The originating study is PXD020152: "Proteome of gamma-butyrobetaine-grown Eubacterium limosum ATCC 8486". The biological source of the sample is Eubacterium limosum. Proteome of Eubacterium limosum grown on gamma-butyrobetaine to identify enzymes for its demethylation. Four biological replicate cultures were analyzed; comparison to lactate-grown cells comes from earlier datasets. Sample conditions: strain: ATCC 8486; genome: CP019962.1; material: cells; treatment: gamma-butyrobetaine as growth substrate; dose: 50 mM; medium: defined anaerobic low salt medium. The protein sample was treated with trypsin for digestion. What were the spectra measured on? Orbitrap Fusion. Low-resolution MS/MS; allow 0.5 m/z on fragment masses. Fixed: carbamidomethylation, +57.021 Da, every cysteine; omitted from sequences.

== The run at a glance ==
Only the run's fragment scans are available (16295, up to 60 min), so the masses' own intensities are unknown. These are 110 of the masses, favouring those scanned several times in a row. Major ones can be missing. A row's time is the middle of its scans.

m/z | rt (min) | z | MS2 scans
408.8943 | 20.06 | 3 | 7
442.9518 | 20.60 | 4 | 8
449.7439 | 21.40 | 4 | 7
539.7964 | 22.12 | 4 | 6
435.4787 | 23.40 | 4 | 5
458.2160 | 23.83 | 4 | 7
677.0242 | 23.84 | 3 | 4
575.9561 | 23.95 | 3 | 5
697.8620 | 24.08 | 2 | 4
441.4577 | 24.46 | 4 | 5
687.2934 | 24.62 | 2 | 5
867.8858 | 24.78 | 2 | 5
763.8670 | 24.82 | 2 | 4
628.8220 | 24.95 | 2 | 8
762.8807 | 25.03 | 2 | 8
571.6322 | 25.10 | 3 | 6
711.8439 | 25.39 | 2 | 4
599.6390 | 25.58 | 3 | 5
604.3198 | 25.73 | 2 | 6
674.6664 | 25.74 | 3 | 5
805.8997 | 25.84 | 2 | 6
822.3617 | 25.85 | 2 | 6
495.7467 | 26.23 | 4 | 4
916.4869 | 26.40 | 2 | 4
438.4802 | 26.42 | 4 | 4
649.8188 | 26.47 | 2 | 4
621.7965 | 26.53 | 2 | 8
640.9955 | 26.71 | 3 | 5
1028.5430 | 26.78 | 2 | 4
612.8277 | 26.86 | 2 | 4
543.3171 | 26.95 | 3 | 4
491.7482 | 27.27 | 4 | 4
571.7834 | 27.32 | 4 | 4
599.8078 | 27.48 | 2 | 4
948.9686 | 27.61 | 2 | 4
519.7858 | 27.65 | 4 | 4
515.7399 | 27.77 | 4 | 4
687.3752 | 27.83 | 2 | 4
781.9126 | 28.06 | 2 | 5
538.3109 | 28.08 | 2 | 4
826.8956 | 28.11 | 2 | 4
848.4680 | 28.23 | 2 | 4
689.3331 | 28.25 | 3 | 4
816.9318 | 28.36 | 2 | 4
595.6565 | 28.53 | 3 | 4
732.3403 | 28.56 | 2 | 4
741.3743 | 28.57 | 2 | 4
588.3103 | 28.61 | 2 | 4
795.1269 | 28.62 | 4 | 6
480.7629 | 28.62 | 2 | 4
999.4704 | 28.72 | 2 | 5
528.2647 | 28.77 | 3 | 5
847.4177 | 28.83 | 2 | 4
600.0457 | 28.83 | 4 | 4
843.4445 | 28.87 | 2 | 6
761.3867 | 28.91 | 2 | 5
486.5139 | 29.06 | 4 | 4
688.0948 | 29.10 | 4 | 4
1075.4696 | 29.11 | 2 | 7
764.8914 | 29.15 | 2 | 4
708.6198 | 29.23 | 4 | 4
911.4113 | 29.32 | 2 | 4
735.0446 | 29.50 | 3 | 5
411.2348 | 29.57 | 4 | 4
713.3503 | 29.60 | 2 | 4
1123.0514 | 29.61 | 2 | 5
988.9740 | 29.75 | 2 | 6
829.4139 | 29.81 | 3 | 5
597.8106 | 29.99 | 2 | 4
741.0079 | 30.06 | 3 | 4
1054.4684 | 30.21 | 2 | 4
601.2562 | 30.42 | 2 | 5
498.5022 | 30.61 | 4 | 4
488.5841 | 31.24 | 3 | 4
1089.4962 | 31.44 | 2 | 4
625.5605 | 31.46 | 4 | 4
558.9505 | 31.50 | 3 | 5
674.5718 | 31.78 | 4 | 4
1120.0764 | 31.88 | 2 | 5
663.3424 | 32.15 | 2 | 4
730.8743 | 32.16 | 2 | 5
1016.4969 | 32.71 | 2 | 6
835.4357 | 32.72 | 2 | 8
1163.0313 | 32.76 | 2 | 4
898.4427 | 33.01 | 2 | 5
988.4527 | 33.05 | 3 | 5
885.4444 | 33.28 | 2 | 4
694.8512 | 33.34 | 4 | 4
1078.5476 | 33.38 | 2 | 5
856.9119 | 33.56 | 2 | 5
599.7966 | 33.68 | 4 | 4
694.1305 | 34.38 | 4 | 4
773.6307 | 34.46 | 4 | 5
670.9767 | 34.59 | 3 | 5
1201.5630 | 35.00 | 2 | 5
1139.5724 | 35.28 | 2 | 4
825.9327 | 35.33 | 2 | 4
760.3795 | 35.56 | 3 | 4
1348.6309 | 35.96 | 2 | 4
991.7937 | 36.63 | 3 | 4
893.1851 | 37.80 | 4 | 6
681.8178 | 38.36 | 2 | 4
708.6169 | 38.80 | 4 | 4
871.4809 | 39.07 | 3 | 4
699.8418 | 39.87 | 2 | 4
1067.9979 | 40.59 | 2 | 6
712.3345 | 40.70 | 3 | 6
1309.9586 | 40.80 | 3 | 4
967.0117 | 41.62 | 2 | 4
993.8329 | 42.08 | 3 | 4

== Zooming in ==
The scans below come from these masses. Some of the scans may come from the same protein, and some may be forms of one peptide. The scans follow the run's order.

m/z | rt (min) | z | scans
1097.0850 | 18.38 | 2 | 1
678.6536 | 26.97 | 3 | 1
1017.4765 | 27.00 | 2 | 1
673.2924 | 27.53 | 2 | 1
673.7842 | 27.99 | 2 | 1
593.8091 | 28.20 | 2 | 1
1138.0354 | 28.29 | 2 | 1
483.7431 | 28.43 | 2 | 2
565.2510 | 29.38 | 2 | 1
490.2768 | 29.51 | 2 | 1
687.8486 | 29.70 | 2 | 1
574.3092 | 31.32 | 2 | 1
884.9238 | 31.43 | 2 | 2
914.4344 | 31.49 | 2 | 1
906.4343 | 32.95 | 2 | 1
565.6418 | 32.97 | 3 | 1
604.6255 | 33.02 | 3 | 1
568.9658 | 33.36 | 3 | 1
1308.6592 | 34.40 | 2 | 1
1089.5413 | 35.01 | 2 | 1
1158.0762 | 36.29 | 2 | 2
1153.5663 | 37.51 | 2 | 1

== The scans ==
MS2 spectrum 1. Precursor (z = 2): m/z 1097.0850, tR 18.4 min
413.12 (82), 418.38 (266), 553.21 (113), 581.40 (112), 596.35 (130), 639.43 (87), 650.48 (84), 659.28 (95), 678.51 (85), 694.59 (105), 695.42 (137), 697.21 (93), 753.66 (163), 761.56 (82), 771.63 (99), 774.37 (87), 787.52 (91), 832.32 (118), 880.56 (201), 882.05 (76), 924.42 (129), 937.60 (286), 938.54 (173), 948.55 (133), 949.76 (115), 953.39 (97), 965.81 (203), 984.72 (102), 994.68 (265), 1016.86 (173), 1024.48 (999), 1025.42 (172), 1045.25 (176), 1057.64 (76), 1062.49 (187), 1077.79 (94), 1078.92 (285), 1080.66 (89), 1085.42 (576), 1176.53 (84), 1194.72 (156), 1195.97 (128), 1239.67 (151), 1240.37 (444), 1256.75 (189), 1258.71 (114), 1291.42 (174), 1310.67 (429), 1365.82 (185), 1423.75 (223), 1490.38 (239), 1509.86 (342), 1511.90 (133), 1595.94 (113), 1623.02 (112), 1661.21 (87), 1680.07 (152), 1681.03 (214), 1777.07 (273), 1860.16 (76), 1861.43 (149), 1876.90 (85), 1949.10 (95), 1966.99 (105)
Ion assignments: y4 418.38, y5 581.40, y6 694.59, y8 880.56, y9 937.60, y10 1024.48, y12 1194.72, y15 1509.86, y16 1623.02, y17 1680.07, y19 2+ 948.55, y20 1966.99, b8 771.63, b13 1256.75, b19 1876.90, y20-H2O 1949.10, b11-H2O 1080.66, b19-NH3 1860.16, y9 iso1 938.54, y10 iso1 1025.42
Potential peptides:
* IIASEGISLDVASGGELYTAVK | 0.99
Source protein: Diaminopimelate decarboxylase (lysA, A0AAC9QXV5)

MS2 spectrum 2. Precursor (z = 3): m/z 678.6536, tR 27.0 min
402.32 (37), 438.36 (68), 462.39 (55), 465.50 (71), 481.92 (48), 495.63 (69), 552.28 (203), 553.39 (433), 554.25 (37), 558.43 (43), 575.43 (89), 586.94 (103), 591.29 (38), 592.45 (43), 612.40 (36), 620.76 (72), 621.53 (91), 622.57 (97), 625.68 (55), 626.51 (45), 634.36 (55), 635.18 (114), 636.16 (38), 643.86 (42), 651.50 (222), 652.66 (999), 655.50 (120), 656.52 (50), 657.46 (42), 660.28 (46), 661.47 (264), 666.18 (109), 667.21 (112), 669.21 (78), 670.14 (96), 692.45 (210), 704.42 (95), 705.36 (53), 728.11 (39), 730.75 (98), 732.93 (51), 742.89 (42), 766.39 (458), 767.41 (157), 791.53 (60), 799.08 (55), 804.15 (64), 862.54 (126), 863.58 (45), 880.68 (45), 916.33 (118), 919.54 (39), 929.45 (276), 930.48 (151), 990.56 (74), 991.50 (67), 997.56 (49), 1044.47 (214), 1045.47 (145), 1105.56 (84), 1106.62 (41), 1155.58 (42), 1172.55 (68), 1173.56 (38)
Ion assignments: y4 438.36, y5 552.28, y6 651.50, y7 766.39, y8 929.45, y9 1044.47, y11 1172.55, y11 2+ 586.94, y12 2+ 622.57, y13 2+ 666.18, y14 2+ 730.75, b5 575.43, b6 704.42, b7 791.53, b8 862.54, b9 919.54, b10 990.56, b11 1105.56, b11 2+ 553.39, b13 2+ 692.45, b15 2+ 799.08, b17 2+ 916.33, y6-NH3 634.36, y11-NH3 1155.58, b12 2+ or y18-H2O 3+ 635.18, b6 iso1 705.36, y7 iso1 767.41, b8 iso1 863.58, y8 iso1 930.48, y9 iso1 1045.47, b11 iso1 1106.62, y11 iso1 1173.56
Potential peptides:
* IKDAFESAGADYDVNYAGK | 0.99
Source protein: Diaminopimelate decarboxylase (lysA, A0AAC9QXV5)

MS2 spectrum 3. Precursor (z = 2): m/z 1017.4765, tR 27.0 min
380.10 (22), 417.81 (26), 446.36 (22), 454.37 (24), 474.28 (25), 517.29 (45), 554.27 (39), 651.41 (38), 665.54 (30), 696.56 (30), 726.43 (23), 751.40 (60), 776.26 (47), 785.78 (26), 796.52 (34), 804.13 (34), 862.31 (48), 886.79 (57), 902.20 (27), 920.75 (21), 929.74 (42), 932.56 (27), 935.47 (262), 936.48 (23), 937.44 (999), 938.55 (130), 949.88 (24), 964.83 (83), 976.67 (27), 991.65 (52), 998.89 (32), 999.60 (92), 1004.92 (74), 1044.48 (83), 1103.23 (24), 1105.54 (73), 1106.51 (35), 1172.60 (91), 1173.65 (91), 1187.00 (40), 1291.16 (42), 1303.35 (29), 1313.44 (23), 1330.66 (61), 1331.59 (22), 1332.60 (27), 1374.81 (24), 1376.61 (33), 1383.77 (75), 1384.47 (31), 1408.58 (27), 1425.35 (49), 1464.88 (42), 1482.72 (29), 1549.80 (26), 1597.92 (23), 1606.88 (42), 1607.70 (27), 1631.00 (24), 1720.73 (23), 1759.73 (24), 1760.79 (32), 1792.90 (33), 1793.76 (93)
Same neutral mass as scan 2, in a different charge state and at about the same time. The peaks in common include that scan's b8, b11, y6, y9 and y11.
Ion assignments: y6 651.41, y9 1044.48, y11 1172.60, y13 1330.66, y15 1606.88, y15 2+ 804.13, y17 1792.90, b8 862.31, b11 1105.54, b13 1383.77, b14 1482.72, b16 1759.73, b18-H2O 2+ 935.47, b11 iso1 1106.51, y13 iso1 1331.59, y15 iso1 1607.70
Potential peptides:
* IKDAFESAGADYDVNYAGK | 0.99
Source protein: Diaminopimelate decarboxylase (lysA, A0AAC9QXV5)

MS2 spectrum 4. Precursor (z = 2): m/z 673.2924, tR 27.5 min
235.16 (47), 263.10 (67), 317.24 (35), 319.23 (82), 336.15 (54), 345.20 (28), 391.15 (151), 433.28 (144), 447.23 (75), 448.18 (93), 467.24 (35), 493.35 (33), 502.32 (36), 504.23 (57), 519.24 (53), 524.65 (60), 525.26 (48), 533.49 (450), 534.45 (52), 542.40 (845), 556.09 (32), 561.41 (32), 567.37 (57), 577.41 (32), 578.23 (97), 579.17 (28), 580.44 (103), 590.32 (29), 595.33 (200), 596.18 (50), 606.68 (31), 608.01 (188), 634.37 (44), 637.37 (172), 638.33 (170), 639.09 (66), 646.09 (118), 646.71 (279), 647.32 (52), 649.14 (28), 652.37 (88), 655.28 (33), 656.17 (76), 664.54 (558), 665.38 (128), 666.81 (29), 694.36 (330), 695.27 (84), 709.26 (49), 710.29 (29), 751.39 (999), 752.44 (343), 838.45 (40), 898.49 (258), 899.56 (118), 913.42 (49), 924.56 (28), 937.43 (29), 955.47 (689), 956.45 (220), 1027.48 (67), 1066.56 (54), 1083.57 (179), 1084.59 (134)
Ion assignments: y3 319.23, y4 433.28, y5 580.44, y6 637.37, y7 694.36, y8 751.39, y9 898.49, y10 955.47, y11 1083.57, y11 2+ 542.40, y12 2+ 608.01, b2 263.10, b3 391.15, b4 448.18, b5 595.33, b6 652.37, b7 709.26, b9 913.42, b10 1027.48, y10-H2O 937.43, y11-NH3 1066.56, y11-H2O 2+ 533.49, b5-H2O 577.41, b5-NH3 578.23, b6-H2O 634.37, a2 235.16, a5 567.37, prec-H2O 2+ 664.54, b5-NH3 iso1 579.17, b5 iso1 596.18, y7 iso1 695.27, b7 iso1 710.29, y8 iso1 752.44, y9 iso1 899.56, y10 iso1 956.45, y11 iso1 1084.59
Potential peptides:
* MMQGFGGGFNSGR | 0.99
Source protein: C-GCAxxG-C-C family protein (PTZ04_20350, A0ABT5UUH7)

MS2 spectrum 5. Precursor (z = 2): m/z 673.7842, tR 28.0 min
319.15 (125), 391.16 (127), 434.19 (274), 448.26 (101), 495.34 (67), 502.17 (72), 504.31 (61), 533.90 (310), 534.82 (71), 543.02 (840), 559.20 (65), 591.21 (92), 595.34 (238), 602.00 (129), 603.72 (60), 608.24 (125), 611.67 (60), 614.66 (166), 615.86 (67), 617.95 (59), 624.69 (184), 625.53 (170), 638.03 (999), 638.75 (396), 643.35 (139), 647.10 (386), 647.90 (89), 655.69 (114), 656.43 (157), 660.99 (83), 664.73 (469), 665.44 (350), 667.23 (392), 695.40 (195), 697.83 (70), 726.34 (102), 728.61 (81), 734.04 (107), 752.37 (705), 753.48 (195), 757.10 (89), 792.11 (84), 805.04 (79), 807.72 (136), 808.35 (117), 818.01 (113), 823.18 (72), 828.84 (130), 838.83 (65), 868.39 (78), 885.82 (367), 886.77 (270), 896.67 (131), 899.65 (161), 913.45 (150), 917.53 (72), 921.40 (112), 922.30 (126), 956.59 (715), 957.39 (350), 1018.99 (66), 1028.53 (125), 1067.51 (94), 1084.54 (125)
Against scan 4, this peptide measures about 0.98 Da heavier. Shared peaks include that scan's b3, b4, b5, b9 and y3.
Ion assignments: y3 319.15, y4 434.19, y6 638.03, y7 695.40, y8 752.37, y9 899.65, y10 956.59, y11 1084.54, y11 2+ 543.02, b3 391.16, b4 448.26, b5 595.34, b9 913.45, b10 1028.53, y11-NH3 1067.51, prec-H2O 2+ 664.73, y8 iso1 753.48, y10 iso1 957.39
Potential peptides:
* MMQGFGGGFN[Deamidated]SGR | 0.99
Source protein: C-GCAxxG-C-C family protein (PTZ04_20350, A0ABT5UUH7)

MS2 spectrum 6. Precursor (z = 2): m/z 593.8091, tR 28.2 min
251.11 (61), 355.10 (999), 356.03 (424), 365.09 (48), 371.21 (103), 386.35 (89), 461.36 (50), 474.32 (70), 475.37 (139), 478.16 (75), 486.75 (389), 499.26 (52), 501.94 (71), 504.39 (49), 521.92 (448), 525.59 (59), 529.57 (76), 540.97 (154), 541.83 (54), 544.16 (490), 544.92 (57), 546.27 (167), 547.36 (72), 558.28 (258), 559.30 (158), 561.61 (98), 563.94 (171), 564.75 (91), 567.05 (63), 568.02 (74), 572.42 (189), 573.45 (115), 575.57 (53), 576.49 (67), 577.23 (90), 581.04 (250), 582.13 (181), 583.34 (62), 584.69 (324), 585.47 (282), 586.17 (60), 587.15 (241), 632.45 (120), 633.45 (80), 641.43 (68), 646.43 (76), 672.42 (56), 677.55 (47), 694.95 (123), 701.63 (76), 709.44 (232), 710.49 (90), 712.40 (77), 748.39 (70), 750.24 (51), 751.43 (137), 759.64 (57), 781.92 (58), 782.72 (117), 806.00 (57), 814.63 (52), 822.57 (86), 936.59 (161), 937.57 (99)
Ion assignments: y4 475.37, y5 546.27, y6 709.44, y6 2+ 355.10, y7 822.57, y8 936.59, b2 251.11, b3 365.09, b4 478.16, b5 641.43, b6 712.40, b4-NH3 461.36, prec-H2O 2+ 584.69, y5 iso1 547.36, y6 iso1 710.49, y8 iso1 937.57
Potential peptides:
* SYNLYATLNK | 0.99
Source protein: HTH-type transcriptional regulatory protein TyrR (PTZ04_21940, A0ABT5UVC1)

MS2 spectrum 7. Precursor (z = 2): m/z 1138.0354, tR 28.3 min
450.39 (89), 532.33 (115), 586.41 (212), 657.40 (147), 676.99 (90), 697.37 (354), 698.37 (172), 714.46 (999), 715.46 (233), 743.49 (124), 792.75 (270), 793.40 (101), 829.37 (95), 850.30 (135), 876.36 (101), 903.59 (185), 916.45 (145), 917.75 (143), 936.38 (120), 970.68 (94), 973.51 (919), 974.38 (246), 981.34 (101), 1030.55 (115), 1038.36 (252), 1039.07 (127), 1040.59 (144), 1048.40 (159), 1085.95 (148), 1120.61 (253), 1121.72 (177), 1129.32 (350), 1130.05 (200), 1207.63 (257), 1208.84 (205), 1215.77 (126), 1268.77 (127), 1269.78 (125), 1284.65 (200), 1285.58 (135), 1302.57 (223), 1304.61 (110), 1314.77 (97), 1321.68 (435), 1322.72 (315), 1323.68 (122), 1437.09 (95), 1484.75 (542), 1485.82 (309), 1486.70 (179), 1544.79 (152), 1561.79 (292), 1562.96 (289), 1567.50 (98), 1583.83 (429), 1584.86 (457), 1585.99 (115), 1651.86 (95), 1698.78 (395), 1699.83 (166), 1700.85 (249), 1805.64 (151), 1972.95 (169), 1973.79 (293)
Ion assignments: y5 586.41, y6 714.46, y7 829.37, y8 916.45, y9 973.51, y11 1207.63, y12 1321.68, y13 1484.75, y14 1583.83, y15 1698.78, b11 1302.57, b14 1561.79, b18 1972.95, y12-NH3 1304.61, b11-H2O 1284.65, b14-NH3 1544.79, a4 450.39, a9 1040.59, prec-H2O 2+ 1129.32, y6 iso1 715.46, y9 iso1 974.38, b11-H2O iso1 1285.58, y12 iso1 1322.72, y13 iso1 1485.82, b14 iso1 1562.96, y14 iso1 1584.86, y15 iso1 1699.83
Potential peptides:
* SINYVDVYNAYGSDQPADKR | 0.99
Source protein: C-GCAxxG-C-C family protein (PTZ04_20350, A0ABT5UUH7)

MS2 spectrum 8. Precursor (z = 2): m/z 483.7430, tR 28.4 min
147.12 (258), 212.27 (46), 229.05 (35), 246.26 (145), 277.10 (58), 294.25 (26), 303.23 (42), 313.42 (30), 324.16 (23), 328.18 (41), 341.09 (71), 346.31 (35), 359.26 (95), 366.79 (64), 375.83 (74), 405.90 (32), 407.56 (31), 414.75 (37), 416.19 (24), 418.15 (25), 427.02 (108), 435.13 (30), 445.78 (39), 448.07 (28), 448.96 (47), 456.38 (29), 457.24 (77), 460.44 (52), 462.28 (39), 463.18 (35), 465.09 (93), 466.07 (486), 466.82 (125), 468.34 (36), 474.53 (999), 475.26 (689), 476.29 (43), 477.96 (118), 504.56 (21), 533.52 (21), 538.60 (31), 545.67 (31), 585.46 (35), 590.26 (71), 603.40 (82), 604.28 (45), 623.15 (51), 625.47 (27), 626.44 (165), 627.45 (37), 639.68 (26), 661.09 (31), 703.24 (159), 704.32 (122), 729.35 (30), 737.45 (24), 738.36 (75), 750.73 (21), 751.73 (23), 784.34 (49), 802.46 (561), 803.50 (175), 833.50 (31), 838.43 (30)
Ion assignments: y1 147.12, y2 246.26, y3 359.26, y5 603.40, y4-H2O 456.38, y5-H2O 585.46, b5-H2O 590.26, b6-H2O 703.24, b7-H2O 802.46, b7-H2O iso1 803.50
Potential peptides:
* ESFEDLVK | 0.99
Source protein: Diaminopimelate decarboxylase (lysA, A0AAC9QXV5)

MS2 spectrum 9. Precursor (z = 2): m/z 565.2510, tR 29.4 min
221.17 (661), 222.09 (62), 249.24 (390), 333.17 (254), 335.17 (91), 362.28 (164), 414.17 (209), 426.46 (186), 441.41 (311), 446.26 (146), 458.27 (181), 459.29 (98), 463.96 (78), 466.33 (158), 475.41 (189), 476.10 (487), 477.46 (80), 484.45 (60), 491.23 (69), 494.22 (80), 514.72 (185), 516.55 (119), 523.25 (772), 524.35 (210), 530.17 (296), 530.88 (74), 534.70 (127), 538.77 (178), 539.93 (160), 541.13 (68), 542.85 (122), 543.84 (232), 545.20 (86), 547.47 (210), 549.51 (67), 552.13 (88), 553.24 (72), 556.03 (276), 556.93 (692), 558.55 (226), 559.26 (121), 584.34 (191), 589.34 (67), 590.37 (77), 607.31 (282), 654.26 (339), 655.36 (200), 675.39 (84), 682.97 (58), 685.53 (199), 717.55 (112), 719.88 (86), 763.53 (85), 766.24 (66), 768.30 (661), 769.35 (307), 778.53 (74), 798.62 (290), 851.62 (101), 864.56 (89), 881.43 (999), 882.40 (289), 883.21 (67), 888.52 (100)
Ion assignments: y2 335.17, y3 466.33, y4 523.25, y5 654.26, y6 768.30, y7 881.43, y7 2+ 441.41, y8 2+ 514.72, b2 249.24, b3 362.28, b5 607.31, b4-H2O 458.27, b5-H2O 589.34, b5-NH3 590.37, a2 221.17, y4 iso1 524.35, y6 iso1 769.35, y7 iso1 882.40
Potential peptides:
* TFLNMGMCR | 0.99
Source protein: Diaminopimelate decarboxylase (lysA, A0AAC9QXV5)

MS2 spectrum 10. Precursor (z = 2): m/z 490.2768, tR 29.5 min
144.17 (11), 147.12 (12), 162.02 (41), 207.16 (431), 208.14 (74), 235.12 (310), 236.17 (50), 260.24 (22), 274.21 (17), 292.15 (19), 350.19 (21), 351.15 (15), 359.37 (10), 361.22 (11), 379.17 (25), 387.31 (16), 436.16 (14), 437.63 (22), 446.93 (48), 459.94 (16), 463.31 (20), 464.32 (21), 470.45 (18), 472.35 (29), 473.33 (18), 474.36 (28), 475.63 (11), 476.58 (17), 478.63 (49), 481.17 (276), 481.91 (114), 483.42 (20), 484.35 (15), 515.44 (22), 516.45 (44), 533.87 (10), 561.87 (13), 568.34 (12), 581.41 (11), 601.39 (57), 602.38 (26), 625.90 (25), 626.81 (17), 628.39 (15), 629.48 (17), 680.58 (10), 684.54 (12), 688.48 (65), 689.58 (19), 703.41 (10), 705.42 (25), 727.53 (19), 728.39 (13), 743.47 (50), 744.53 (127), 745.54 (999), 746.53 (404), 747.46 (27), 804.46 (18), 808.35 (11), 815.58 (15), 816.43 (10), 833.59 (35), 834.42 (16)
Ion assignments: y2 260.24, y5 601.39, y6 688.48, y7 745.54, y8 2+ 446.93, b2 235.12, b4 379.17, b8 833.59, b5-H2O 474.36, a2 207.16, a5 464.32, prec-H2O 2+ 481.17, y5 iso1 602.38, y6 iso1 689.58, y7 iso1 746.53, b8 iso1 834.42
Potential peptides:
* SFGSLEVLK | 0.99
Source protein: Amino acid ABC transporter ATP-binding protein (PTZ04_02140, A0ABT5UJH8)

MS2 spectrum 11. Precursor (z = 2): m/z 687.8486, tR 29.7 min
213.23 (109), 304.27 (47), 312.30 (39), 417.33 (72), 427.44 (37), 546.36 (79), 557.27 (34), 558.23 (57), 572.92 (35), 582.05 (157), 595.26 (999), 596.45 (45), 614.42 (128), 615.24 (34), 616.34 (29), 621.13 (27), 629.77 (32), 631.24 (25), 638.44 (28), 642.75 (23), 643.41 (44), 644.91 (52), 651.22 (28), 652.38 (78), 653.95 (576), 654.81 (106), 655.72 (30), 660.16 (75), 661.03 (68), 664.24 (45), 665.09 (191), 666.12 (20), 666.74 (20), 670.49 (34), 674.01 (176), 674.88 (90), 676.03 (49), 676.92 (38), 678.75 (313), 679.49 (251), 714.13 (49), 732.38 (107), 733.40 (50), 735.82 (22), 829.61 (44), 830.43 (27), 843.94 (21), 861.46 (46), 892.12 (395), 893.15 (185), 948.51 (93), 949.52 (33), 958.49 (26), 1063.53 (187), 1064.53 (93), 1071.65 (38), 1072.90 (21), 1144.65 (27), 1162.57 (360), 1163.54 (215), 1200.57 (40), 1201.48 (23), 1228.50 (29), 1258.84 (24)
Ion assignments: y2 304.27, y3 417.33, y4 546.36, y5 732.38, y6 861.46, y7 948.51, y8 1063.53, y9 1162.57, y9 2+ 582.05, b2 213.23, b3 312.30, b4 427.44, b6 643.41, b7 829.61, b8 958.49, b9 1071.65, b10 1200.57, y9-H2O 1144.65, prec-H2O 2+ 678.75, y5 iso1 733.40, b7 iso1 830.43, y7 iso1 949.52, y8 iso1 1064.53, y9 iso1 1163.54, b10 iso1 1201.48
Potential peptides:
* IVVDSEWELER | 0.99
Source protein: Diaminopimelate decarboxylase (lysA, A0AAC9QXV5)

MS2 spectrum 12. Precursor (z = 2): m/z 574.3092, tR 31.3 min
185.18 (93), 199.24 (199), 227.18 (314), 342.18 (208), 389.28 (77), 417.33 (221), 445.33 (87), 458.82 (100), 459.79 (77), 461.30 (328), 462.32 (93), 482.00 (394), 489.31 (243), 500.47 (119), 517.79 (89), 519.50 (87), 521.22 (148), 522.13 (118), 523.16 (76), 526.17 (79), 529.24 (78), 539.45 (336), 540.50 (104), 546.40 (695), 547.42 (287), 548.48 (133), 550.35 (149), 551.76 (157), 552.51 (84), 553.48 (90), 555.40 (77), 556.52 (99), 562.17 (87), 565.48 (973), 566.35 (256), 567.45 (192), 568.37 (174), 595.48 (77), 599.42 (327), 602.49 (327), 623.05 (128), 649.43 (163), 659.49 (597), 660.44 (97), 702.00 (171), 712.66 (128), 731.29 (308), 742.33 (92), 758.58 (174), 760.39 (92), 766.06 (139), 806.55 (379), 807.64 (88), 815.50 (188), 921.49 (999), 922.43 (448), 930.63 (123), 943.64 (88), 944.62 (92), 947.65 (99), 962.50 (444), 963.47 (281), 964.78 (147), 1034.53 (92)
Ion assignments: y3 417.33, y4 546.40, y5 659.49, y6 806.55, y7 921.49, y7 2+ 461.30, y8 1034.53, y8 2+ 517.79, b2 227.18, b3 342.18, b4 489.31, b5 602.49, b6 731.29, y4-NH3 529.24, a2 199.24, prec-H2O 2+ 565.48, y4 iso1 547.42, y5 iso1 660.44, y6 iso1 807.64, y7 iso1 922.43
Potential peptides:
* LLDFLENQR | 0.99
Source protein: HTH-type transcriptional regulatory protein TyrR (PTZ04_21940, A0ABT5UVC1)

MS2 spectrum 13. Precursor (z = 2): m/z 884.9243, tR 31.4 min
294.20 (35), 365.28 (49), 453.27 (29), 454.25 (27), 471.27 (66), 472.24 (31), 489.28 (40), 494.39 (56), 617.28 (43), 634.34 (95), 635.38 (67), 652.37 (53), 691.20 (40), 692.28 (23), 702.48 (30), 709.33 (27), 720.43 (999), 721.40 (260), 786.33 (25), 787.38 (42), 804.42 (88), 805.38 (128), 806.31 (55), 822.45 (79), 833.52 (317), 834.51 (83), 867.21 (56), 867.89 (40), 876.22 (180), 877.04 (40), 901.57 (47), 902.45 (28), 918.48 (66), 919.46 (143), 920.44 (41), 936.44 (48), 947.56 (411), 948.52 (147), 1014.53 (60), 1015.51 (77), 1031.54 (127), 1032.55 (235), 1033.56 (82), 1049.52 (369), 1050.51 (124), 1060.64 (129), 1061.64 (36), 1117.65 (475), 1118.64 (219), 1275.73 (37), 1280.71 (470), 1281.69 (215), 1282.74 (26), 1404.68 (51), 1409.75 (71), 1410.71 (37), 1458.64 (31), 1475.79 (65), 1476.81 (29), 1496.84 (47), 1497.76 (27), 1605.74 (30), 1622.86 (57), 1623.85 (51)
Ion assignments: y2 294.20, y3 365.28, y4 494.39, y6 720.43, y7 833.52, y8 947.56, y9 1060.64, y10 1117.65, y11 1280.71, y12 1409.75, y13 1496.84, b5 489.28, b6 652.37, b7 709.33, b8 822.45, b9 936.44, b10 1049.52, b12 1275.73, b13 1404.68, b14 1475.79, b15 1622.86, y6-H2O 702.48, b5-H2O 471.27, b6-H2O 634.34, b7-H2O 691.20, b8-H2O 804.42, b8-NH3 805.38, b9-H2O 918.48, b9-NH3 919.46, b10-H2O 1031.54, b10-NH3 1032.55, b14-NH3 1458.64, b15-NH3 1605.74, prec-H2O 2+ 876.22, y6 iso1 721.40, b8-NH3 iso1 806.31, b9-NH3 iso1 920.44, y8 iso1 948.52, b10-NH3 iso1 1033.56, b10 iso1 1050.51, y9 iso1 1061.64, y10 iso1 1118.64, y11 iso1 1281.69, y12 iso1 1410.71, b14 iso1 1476.81, y13 iso1 1497.76, b15 iso1 1623.85
Potential peptides:
* TGNSEYGLNLPEEAFK | 0.99
Source protein: C-GCAxxG-C-C family protein (PTZ04_20350, A0ABT5UUH7)

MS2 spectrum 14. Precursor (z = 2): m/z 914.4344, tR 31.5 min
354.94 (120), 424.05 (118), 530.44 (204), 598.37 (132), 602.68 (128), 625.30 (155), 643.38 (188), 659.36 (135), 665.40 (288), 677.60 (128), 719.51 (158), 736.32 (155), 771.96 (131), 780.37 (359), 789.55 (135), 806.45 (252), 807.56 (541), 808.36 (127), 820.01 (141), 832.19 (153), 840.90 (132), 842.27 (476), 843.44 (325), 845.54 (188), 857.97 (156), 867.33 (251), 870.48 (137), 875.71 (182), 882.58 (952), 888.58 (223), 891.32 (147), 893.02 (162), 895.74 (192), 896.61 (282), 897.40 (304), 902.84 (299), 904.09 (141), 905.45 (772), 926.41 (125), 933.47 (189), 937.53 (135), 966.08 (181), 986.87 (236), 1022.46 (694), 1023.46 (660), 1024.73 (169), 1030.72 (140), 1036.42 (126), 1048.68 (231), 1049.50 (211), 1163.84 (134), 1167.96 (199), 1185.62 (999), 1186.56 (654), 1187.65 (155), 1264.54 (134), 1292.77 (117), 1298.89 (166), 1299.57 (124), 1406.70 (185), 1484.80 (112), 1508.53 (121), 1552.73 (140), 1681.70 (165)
Ion assignments: y5 665.40, y6 780.37, y8 1022.46, y9 1185.62, y12 1484.80, y13 2+ 807.56, y14 2+ 857.97, b5 530.44, b6 643.38, b7 806.45, b9 1048.68, b11 1292.77, b13 1552.73, b14 1681.70, b6-H2O 625.30, prec-H2O 2+ 905.45, y9 iso1 1186.56
Potential peptides:
* ITEGEIYIEDELM[Oxidation]EK | 0.99
Source protein: Amino acid ABC transporter ATP-binding protein (PTZ04_02140, A0ABT5UJH8)

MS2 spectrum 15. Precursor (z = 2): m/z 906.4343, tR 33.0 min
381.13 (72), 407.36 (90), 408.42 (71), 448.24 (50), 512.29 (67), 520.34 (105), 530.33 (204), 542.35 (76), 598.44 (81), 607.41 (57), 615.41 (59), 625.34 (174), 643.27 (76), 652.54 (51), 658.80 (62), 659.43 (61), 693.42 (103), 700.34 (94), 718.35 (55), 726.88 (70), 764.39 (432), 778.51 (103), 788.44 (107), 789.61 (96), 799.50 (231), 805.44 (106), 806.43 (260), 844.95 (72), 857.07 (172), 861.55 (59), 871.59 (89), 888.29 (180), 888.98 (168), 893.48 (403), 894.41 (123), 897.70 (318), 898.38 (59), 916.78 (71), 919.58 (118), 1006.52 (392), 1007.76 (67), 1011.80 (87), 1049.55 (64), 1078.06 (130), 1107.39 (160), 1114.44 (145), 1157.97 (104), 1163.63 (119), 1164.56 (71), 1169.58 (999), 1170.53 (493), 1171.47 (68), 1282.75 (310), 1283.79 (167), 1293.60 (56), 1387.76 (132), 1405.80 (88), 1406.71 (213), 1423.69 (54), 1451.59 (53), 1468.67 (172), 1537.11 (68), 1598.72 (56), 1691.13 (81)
Relative to scan 14, the neutral mass is about 16.00 Da lighter. Shared peaks include scan 14's b5, b6 and b7. Moved by the same mass, divided by the ion's charge: scan 14's y6 to 764.39, y8 to 1006.52, y9 to 1169.58, y12 to 1468.67, y13 2+ to 799.50.
Ion assignments: y3 407.36, y4 520.34, y6 764.39, y7 893.48, y8 1006.52, y9 1169.58, y10 1282.75, y12 1468.67, y13 2+ 799.50, b5 530.33, b6 643.27, b7 806.43, b8 919.58, b10 1163.63, b12 1405.80, b5-H2O 512.29, b6-H2O 625.34, b7-H2O 788.44, b12-H2O 1387.76, a6 615.41, prec-H2O 2+ 897.70, y7 iso1 894.41, b10 iso1 1164.56, y9 iso1 1170.53, y10 iso1 1283.79
Potential peptides:
* ITEGEIYIEDELMEK | 0.99
Source protein: Amino acid ABC transporter ATP-binding protein (PTZ04_02140, A0ABT5UJH8)

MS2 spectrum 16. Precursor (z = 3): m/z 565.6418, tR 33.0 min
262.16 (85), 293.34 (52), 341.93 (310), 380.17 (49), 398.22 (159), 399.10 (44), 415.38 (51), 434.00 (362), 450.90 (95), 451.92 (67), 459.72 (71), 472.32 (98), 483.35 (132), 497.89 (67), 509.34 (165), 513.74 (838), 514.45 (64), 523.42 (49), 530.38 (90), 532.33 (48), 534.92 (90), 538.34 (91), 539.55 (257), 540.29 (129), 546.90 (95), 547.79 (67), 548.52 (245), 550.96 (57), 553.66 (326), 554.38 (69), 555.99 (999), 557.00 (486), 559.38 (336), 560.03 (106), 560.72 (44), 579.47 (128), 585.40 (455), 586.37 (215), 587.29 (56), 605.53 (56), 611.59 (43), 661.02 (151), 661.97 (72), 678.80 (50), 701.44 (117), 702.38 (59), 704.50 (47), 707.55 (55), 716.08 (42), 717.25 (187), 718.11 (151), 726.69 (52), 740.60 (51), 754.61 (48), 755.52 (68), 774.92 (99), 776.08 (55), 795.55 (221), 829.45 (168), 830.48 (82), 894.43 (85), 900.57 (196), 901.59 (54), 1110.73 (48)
Ion assignments: y2 262.16, y4 538.34, y5 701.44, y6 829.45, y6 2+ 415.38, y7 900.57, y7 2+ 450.90, y9 1110.73, y9 2+ 555.99, y12 2+ 726.69, b4 472.32, b5 585.40, b5 2+ 293.34, b6 2+ 341.93, b7 795.55, b7 2+ 398.22, b8 2+ 434.00, b9 2+ 497.89, b10 2+ 579.47, b11 2+ 661.02, b13 2+ 774.92, y9-H2O 2+ 546.90, prec-H2O 3+ 560.03, b5 iso1 586.37, y5 iso1 702.38, y6 iso1 830.48, y7 iso1 901.59
Potential peptides:
* RSDILPIAQYYLDK | 0.99
Source protein: HTH-type transcriptional regulatory protein TyrR (PTZ04_21940, A0ABT5UVC1)

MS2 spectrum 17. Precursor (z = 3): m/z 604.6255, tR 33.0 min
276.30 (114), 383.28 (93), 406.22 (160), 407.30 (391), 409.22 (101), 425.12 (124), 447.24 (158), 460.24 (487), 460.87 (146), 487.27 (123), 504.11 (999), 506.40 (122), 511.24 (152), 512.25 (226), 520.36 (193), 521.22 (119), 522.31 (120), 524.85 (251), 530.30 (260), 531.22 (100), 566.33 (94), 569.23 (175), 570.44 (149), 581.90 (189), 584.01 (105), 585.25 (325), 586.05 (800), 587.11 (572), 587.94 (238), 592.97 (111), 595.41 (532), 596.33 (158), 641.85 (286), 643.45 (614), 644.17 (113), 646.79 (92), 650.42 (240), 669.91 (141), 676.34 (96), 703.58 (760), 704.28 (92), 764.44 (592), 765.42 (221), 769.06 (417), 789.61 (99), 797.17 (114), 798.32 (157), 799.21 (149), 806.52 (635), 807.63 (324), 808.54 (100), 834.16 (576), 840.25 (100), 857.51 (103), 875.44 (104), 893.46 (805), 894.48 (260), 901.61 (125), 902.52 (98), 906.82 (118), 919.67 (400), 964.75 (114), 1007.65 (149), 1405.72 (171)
Same neutral mass as scan 15, in a different charge state and at about the same time. The peaks in common include that scan's b6, b7, b8, b12, y3, y4, y6 and y7.
Ion assignments: y2 276.30, y3 407.30, y4 520.36, y6 764.44, y7 893.46, y7 2+ 447.24, y8 2+ 504.11, y9 2+ 585.25, y10 2+ 641.85, b5 530.30, b6 643.45, b7 806.52, b8 919.67, b8 2+ 460.24, b9 2+ 524.85, b11 2+ 646.79, b12 1405.72, b12 2+ 703.58, b13 2+ 769.06, y7-H2O 875.44, b4-H2O 383.28, b5-H2O 512.25, b5 iso1 531.22, y6 iso1 765.42, b7 iso1 807.63, y7 iso1 894.48
Potential peptides:
* ITEGEIYIEDELMEK | 0.99
Source protein: Amino acid ABC transporter ATP-binding protein (PTZ04_02140, A0ABT5UJH8)

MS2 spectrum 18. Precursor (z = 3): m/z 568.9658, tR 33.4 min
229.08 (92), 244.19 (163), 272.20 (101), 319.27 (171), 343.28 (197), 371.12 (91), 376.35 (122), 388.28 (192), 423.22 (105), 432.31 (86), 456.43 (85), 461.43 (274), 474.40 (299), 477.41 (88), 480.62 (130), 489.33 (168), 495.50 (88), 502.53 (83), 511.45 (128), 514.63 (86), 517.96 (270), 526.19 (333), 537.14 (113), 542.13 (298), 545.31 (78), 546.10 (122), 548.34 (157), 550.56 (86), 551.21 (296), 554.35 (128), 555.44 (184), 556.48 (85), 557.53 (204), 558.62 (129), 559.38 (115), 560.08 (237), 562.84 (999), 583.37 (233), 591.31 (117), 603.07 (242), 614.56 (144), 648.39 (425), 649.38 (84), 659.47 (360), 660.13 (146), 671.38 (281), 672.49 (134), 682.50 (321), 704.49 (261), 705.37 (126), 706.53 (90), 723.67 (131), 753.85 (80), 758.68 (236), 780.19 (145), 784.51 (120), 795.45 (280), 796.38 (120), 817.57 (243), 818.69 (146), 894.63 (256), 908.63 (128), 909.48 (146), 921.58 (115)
Ion assignments: y4 388.28, y6 614.56, y8 758.68, y9 921.58, y9 2+ 461.43, b8 2+ 474.40, b11 2+ 603.07, b12 2+ 659.47, b14 2+ 723.67, b15 2+ 780.19, b9 2+ or y10 2+ 517.96, b6 or y7 671.38, y15 2+ or b7 784.51, prec-H2O 3+ 562.84
Potential peptides:
* HTTSEDIYSGILGALK | 0.99
Source protein: Hydantoinase subunit beta (B2M23_18495, A0AAC9QX48)

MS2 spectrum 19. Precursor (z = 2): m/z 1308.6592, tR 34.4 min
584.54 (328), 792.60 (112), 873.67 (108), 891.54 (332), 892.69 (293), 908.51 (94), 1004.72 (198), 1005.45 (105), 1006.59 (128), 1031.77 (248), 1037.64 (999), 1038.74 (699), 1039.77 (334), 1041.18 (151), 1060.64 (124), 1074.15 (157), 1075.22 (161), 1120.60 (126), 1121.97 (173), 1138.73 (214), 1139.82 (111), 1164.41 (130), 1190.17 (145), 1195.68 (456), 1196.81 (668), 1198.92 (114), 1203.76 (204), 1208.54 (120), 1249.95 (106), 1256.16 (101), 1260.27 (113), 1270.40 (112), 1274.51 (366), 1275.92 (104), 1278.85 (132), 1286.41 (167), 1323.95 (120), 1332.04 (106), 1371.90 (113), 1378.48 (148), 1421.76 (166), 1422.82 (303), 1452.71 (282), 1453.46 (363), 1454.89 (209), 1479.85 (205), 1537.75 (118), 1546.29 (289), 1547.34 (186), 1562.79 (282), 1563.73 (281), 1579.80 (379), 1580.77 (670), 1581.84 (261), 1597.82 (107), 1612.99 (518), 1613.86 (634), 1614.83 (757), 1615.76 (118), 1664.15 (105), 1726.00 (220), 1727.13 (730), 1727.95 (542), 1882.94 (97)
Ion assignments: y5 584.54, y9 1037.64, y10 1138.73, y11 1195.68, y12 1323.95, y13 1452.71, y14 1612.99, y15 1726.00, b7 792.60, b8 891.54, b9 1004.72, b10 1164.41, b12 1421.76, b14 1579.80, b8-H2O 873.67, b14-NH3 1562.79, y9 iso1 1038.74, y10 iso1 1139.82, b14-NH3 iso1 1563.73, y14 iso1 1613.86
Potential peptides:
* VIFMDEGVICEQGTPQEVILNPK | 0.90
Source protein: Amino acid ABC transporter ATP-binding protein (PTZ04_02140, A0ABT5UJH8)

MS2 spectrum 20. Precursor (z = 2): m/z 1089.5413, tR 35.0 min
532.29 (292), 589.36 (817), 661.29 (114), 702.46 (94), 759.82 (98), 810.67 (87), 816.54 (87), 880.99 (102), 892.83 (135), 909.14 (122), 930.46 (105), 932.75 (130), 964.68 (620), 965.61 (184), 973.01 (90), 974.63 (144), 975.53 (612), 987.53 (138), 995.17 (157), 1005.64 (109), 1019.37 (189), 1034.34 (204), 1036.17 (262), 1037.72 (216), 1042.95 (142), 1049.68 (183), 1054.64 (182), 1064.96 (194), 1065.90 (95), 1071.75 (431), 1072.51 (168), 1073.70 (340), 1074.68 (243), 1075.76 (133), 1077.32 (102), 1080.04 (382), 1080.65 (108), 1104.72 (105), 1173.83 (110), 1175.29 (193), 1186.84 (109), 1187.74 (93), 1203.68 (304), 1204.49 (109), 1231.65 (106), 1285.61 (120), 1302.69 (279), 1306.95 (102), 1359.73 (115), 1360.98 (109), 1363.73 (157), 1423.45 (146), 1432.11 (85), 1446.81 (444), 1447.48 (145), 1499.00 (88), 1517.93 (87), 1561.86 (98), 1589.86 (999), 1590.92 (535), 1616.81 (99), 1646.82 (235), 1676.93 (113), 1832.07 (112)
Ion assignments: y6 532.29, y7 589.36, y8 702.46, y10 975.53, y12 1173.83, y13 1302.69, y14 1359.73, y15 1446.81, y16 1517.93, y17 1616.81, b6 661.29, b10 1005.64, b11 1104.72, b12 1203.68, b13 1363.73, b15 1589.86, b16 1646.82, b10-H2O 987.53, a15 1561.86, prec-H2O 2+ 1080.04, b12 iso1 1204.49, b15 iso1 1590.92
Potential peptides:
* GIDFEVASGEVVCIIGPSGSGK | 0.99
Source protein: Amino acid ABC transporter ATP-binding protein (PTZ04_02140, A0ABT5UJH8)

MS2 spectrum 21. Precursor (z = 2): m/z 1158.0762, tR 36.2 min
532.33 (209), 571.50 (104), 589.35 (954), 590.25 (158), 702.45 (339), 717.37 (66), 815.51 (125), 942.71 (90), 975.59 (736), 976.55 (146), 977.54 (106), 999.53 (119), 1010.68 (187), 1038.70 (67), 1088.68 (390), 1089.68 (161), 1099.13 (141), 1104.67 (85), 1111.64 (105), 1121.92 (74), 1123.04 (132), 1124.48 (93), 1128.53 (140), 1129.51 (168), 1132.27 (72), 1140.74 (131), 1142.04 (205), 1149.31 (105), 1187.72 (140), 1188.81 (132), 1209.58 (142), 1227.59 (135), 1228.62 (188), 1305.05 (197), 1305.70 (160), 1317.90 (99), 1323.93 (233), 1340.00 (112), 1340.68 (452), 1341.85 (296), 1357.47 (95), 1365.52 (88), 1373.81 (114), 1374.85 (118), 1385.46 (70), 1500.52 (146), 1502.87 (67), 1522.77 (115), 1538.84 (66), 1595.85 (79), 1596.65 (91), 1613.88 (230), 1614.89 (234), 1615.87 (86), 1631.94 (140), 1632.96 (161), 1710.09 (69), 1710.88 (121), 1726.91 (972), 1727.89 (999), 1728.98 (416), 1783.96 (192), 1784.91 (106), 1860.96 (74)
Ion assignments: y6 532.33, y7 589.35, y8 702.45, y9 815.51, y10 975.59, y11 1088.68, y12 1187.72, y14 1373.81, y15 1502.87, y16 1631.94, b9 999.53, b10 1128.53, b11 1227.59, b12 1340.68, b14 1613.88, b15 1726.91, b16 1783.96, b10-NH3 1111.64, b11-H2O 1209.58, b14-H2O 1595.85, b15-NH3 1710.09, prec-H2O 2+ 1149.31, y7 iso1 590.25, y10 iso1 976.55, y11 iso1 1089.68, y12 iso1 1188.81, b12 iso1 1341.85, y14 iso1 1374.85, b14 iso1 1614.89, y16 iso1 1632.96, b15 iso1 1727.89, b16 iso1 1784.91
Potential peptides:
* DINLEVEEGEVICIIGPSGSGK | 0.99
Source protein: Amino acid ABC transporter ATP-binding protein (PTZ04_20800, A0ABT5UWH0)

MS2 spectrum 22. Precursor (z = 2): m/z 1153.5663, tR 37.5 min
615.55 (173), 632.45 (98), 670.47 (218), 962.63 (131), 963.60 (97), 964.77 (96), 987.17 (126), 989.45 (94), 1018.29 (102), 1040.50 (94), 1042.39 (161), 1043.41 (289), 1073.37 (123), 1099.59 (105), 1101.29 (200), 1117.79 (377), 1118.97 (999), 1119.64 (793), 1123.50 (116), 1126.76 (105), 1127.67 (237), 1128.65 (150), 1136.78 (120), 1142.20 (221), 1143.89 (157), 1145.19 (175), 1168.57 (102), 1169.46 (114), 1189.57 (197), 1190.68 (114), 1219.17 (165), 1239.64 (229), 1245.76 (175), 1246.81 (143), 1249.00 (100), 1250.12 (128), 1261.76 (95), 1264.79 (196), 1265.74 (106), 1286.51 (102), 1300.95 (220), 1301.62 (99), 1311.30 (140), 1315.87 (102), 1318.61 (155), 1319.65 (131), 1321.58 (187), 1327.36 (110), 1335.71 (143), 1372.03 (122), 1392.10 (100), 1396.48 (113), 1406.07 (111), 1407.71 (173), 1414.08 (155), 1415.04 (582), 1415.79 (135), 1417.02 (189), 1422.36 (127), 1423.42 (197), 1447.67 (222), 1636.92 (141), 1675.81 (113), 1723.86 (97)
Ion assignments: y5 670.47, y9 1042.39, y10 1189.57, y11 1318.61, y17 2+ 1040.50, b9 1117.79, b10 1264.79, b11 1321.58, b14 1636.92, y11-NH3 1301.62, b9-H2O 1099.59, y10 iso1 1190.68, b10 iso1 1265.74, y11 iso1 1319.65
Potential peptides:
* LLVEEFEKEFGSLDCSYIK | 0.90
Source protein: C-GCAxxG-C-C family protein (PTZ04_20350, A0ABT5UUH7)

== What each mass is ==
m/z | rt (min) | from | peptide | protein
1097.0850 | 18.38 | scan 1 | IIASEGISLDVASGGELYTAVK | lysA
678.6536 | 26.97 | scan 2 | IKDAFESAGADYDVNYAGK | lysA
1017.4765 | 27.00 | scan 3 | IKDAFESAGADYDVNYAGK | lysA
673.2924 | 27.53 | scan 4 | MMQGFGGGFNSGR | C-GCAxxG-C-C family protein (A0ABT5UUH7)
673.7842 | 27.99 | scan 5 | MMQGFGGGFN[Deamidated]SGR | C-GCAxxG-C-C family protein (A0ABT5UUH7)
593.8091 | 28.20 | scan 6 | SYNLYATLNK | HTH-type transcriptional regulatory protein TyrR (A0ABT5UVC1)
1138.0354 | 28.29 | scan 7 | SINYVDVYNAYGSDQPADKR | C-GCAxxG-C-C family protein (A0ABT5UUH7)
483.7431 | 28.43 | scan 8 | ESFEDLVK | lysA
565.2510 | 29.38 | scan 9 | TFLNMGMCR | lysA
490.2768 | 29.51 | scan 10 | SFGSLEVLK | Amino acid ABC transporter ATP-binding protein (A0ABT5UJH8)
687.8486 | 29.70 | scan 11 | IVVDSEWELER | lysA
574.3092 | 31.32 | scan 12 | LLDFLENQR | HTH-type transcriptional regulatory protein TyrR (A0ABT5UVC1)
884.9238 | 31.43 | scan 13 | TGNSEYGLNLPEEAFK | C-GCAxxG-C-C family protein (A0ABT5UUH7)
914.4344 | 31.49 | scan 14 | ITEGEIYIEDELM[Oxidation]EK | Amino acid ABC transporter ATP-binding protein (A0ABT5UJH8)
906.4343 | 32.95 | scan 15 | ITEGEIYIEDELMEK | Amino acid ABC transporter ATP-binding protein (A0ABT5UJH8)
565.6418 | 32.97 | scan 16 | RSDILPIAQYYLDK | HTH-type transcriptional regulatory protein TyrR (A0ABT5UVC1)
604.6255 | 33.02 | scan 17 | ITEGEIYIEDELMEK | Amino acid ABC transporter ATP-binding protein (A0ABT5UJH8)
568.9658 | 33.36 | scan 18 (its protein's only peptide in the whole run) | HTTSEDIYSGILGALK | Hydantoinase subunit beta (A0AAC9QX48) (rests on one peptide)
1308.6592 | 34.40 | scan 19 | VIFMDEGVICEQGTPQEVILNPK | Amino acid ABC transporter ATP-binding protein (A0ABT5UJH8)
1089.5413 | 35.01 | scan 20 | GIDFEVASGEVVCIIGPSGSGK | Amino acid ABC transporter ATP-binding protein (A0ABT5UJH8)
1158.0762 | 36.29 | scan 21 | DINLEVEEGEVICIIGPSGSGK | Amino acid ABC transporter ATP-binding protein (A0ABT5UWH0)
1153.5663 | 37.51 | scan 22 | LLVEEFEKEFGSLDCSYIK | C-GCAxxG-C-C family protein (A0ABT5UUH7)

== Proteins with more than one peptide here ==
- Scans 1, 2, 3, 8, 9 and 11: 5 peptides of Diaminopimelate decarboxylase (lysA, A0AAC9QXV5). These scans cover residues 38-87, 118-128 and 408-415 of its 425 residues.
- Scans 4, 5, 7, 13 and 22: 4 peptides of C-GCAxxG-C-C family protein (PTZ04_20350, A0ABT5UUH7). These scans cover residues 2-21, 35-63 and 96-114 of its 146 residues.
- Scans 6, 12 and 16: 3 peptides of HTH-type transcriptional regulatory protein TyrR (PTZ04_21940, A0ABT5UVC1). These scans cover residues 163-172, 272-280 and 335-348 of its 478 residues.
- Scans 10, 14, 15, 17, 19 and 20: 4 peptides of Amino acid ABC transporter ATP-binding protein (PTZ04_02140, A0ABT5UJH8). These scans cover residues 12-42, 55-69 and 218-240 of its 252 residues.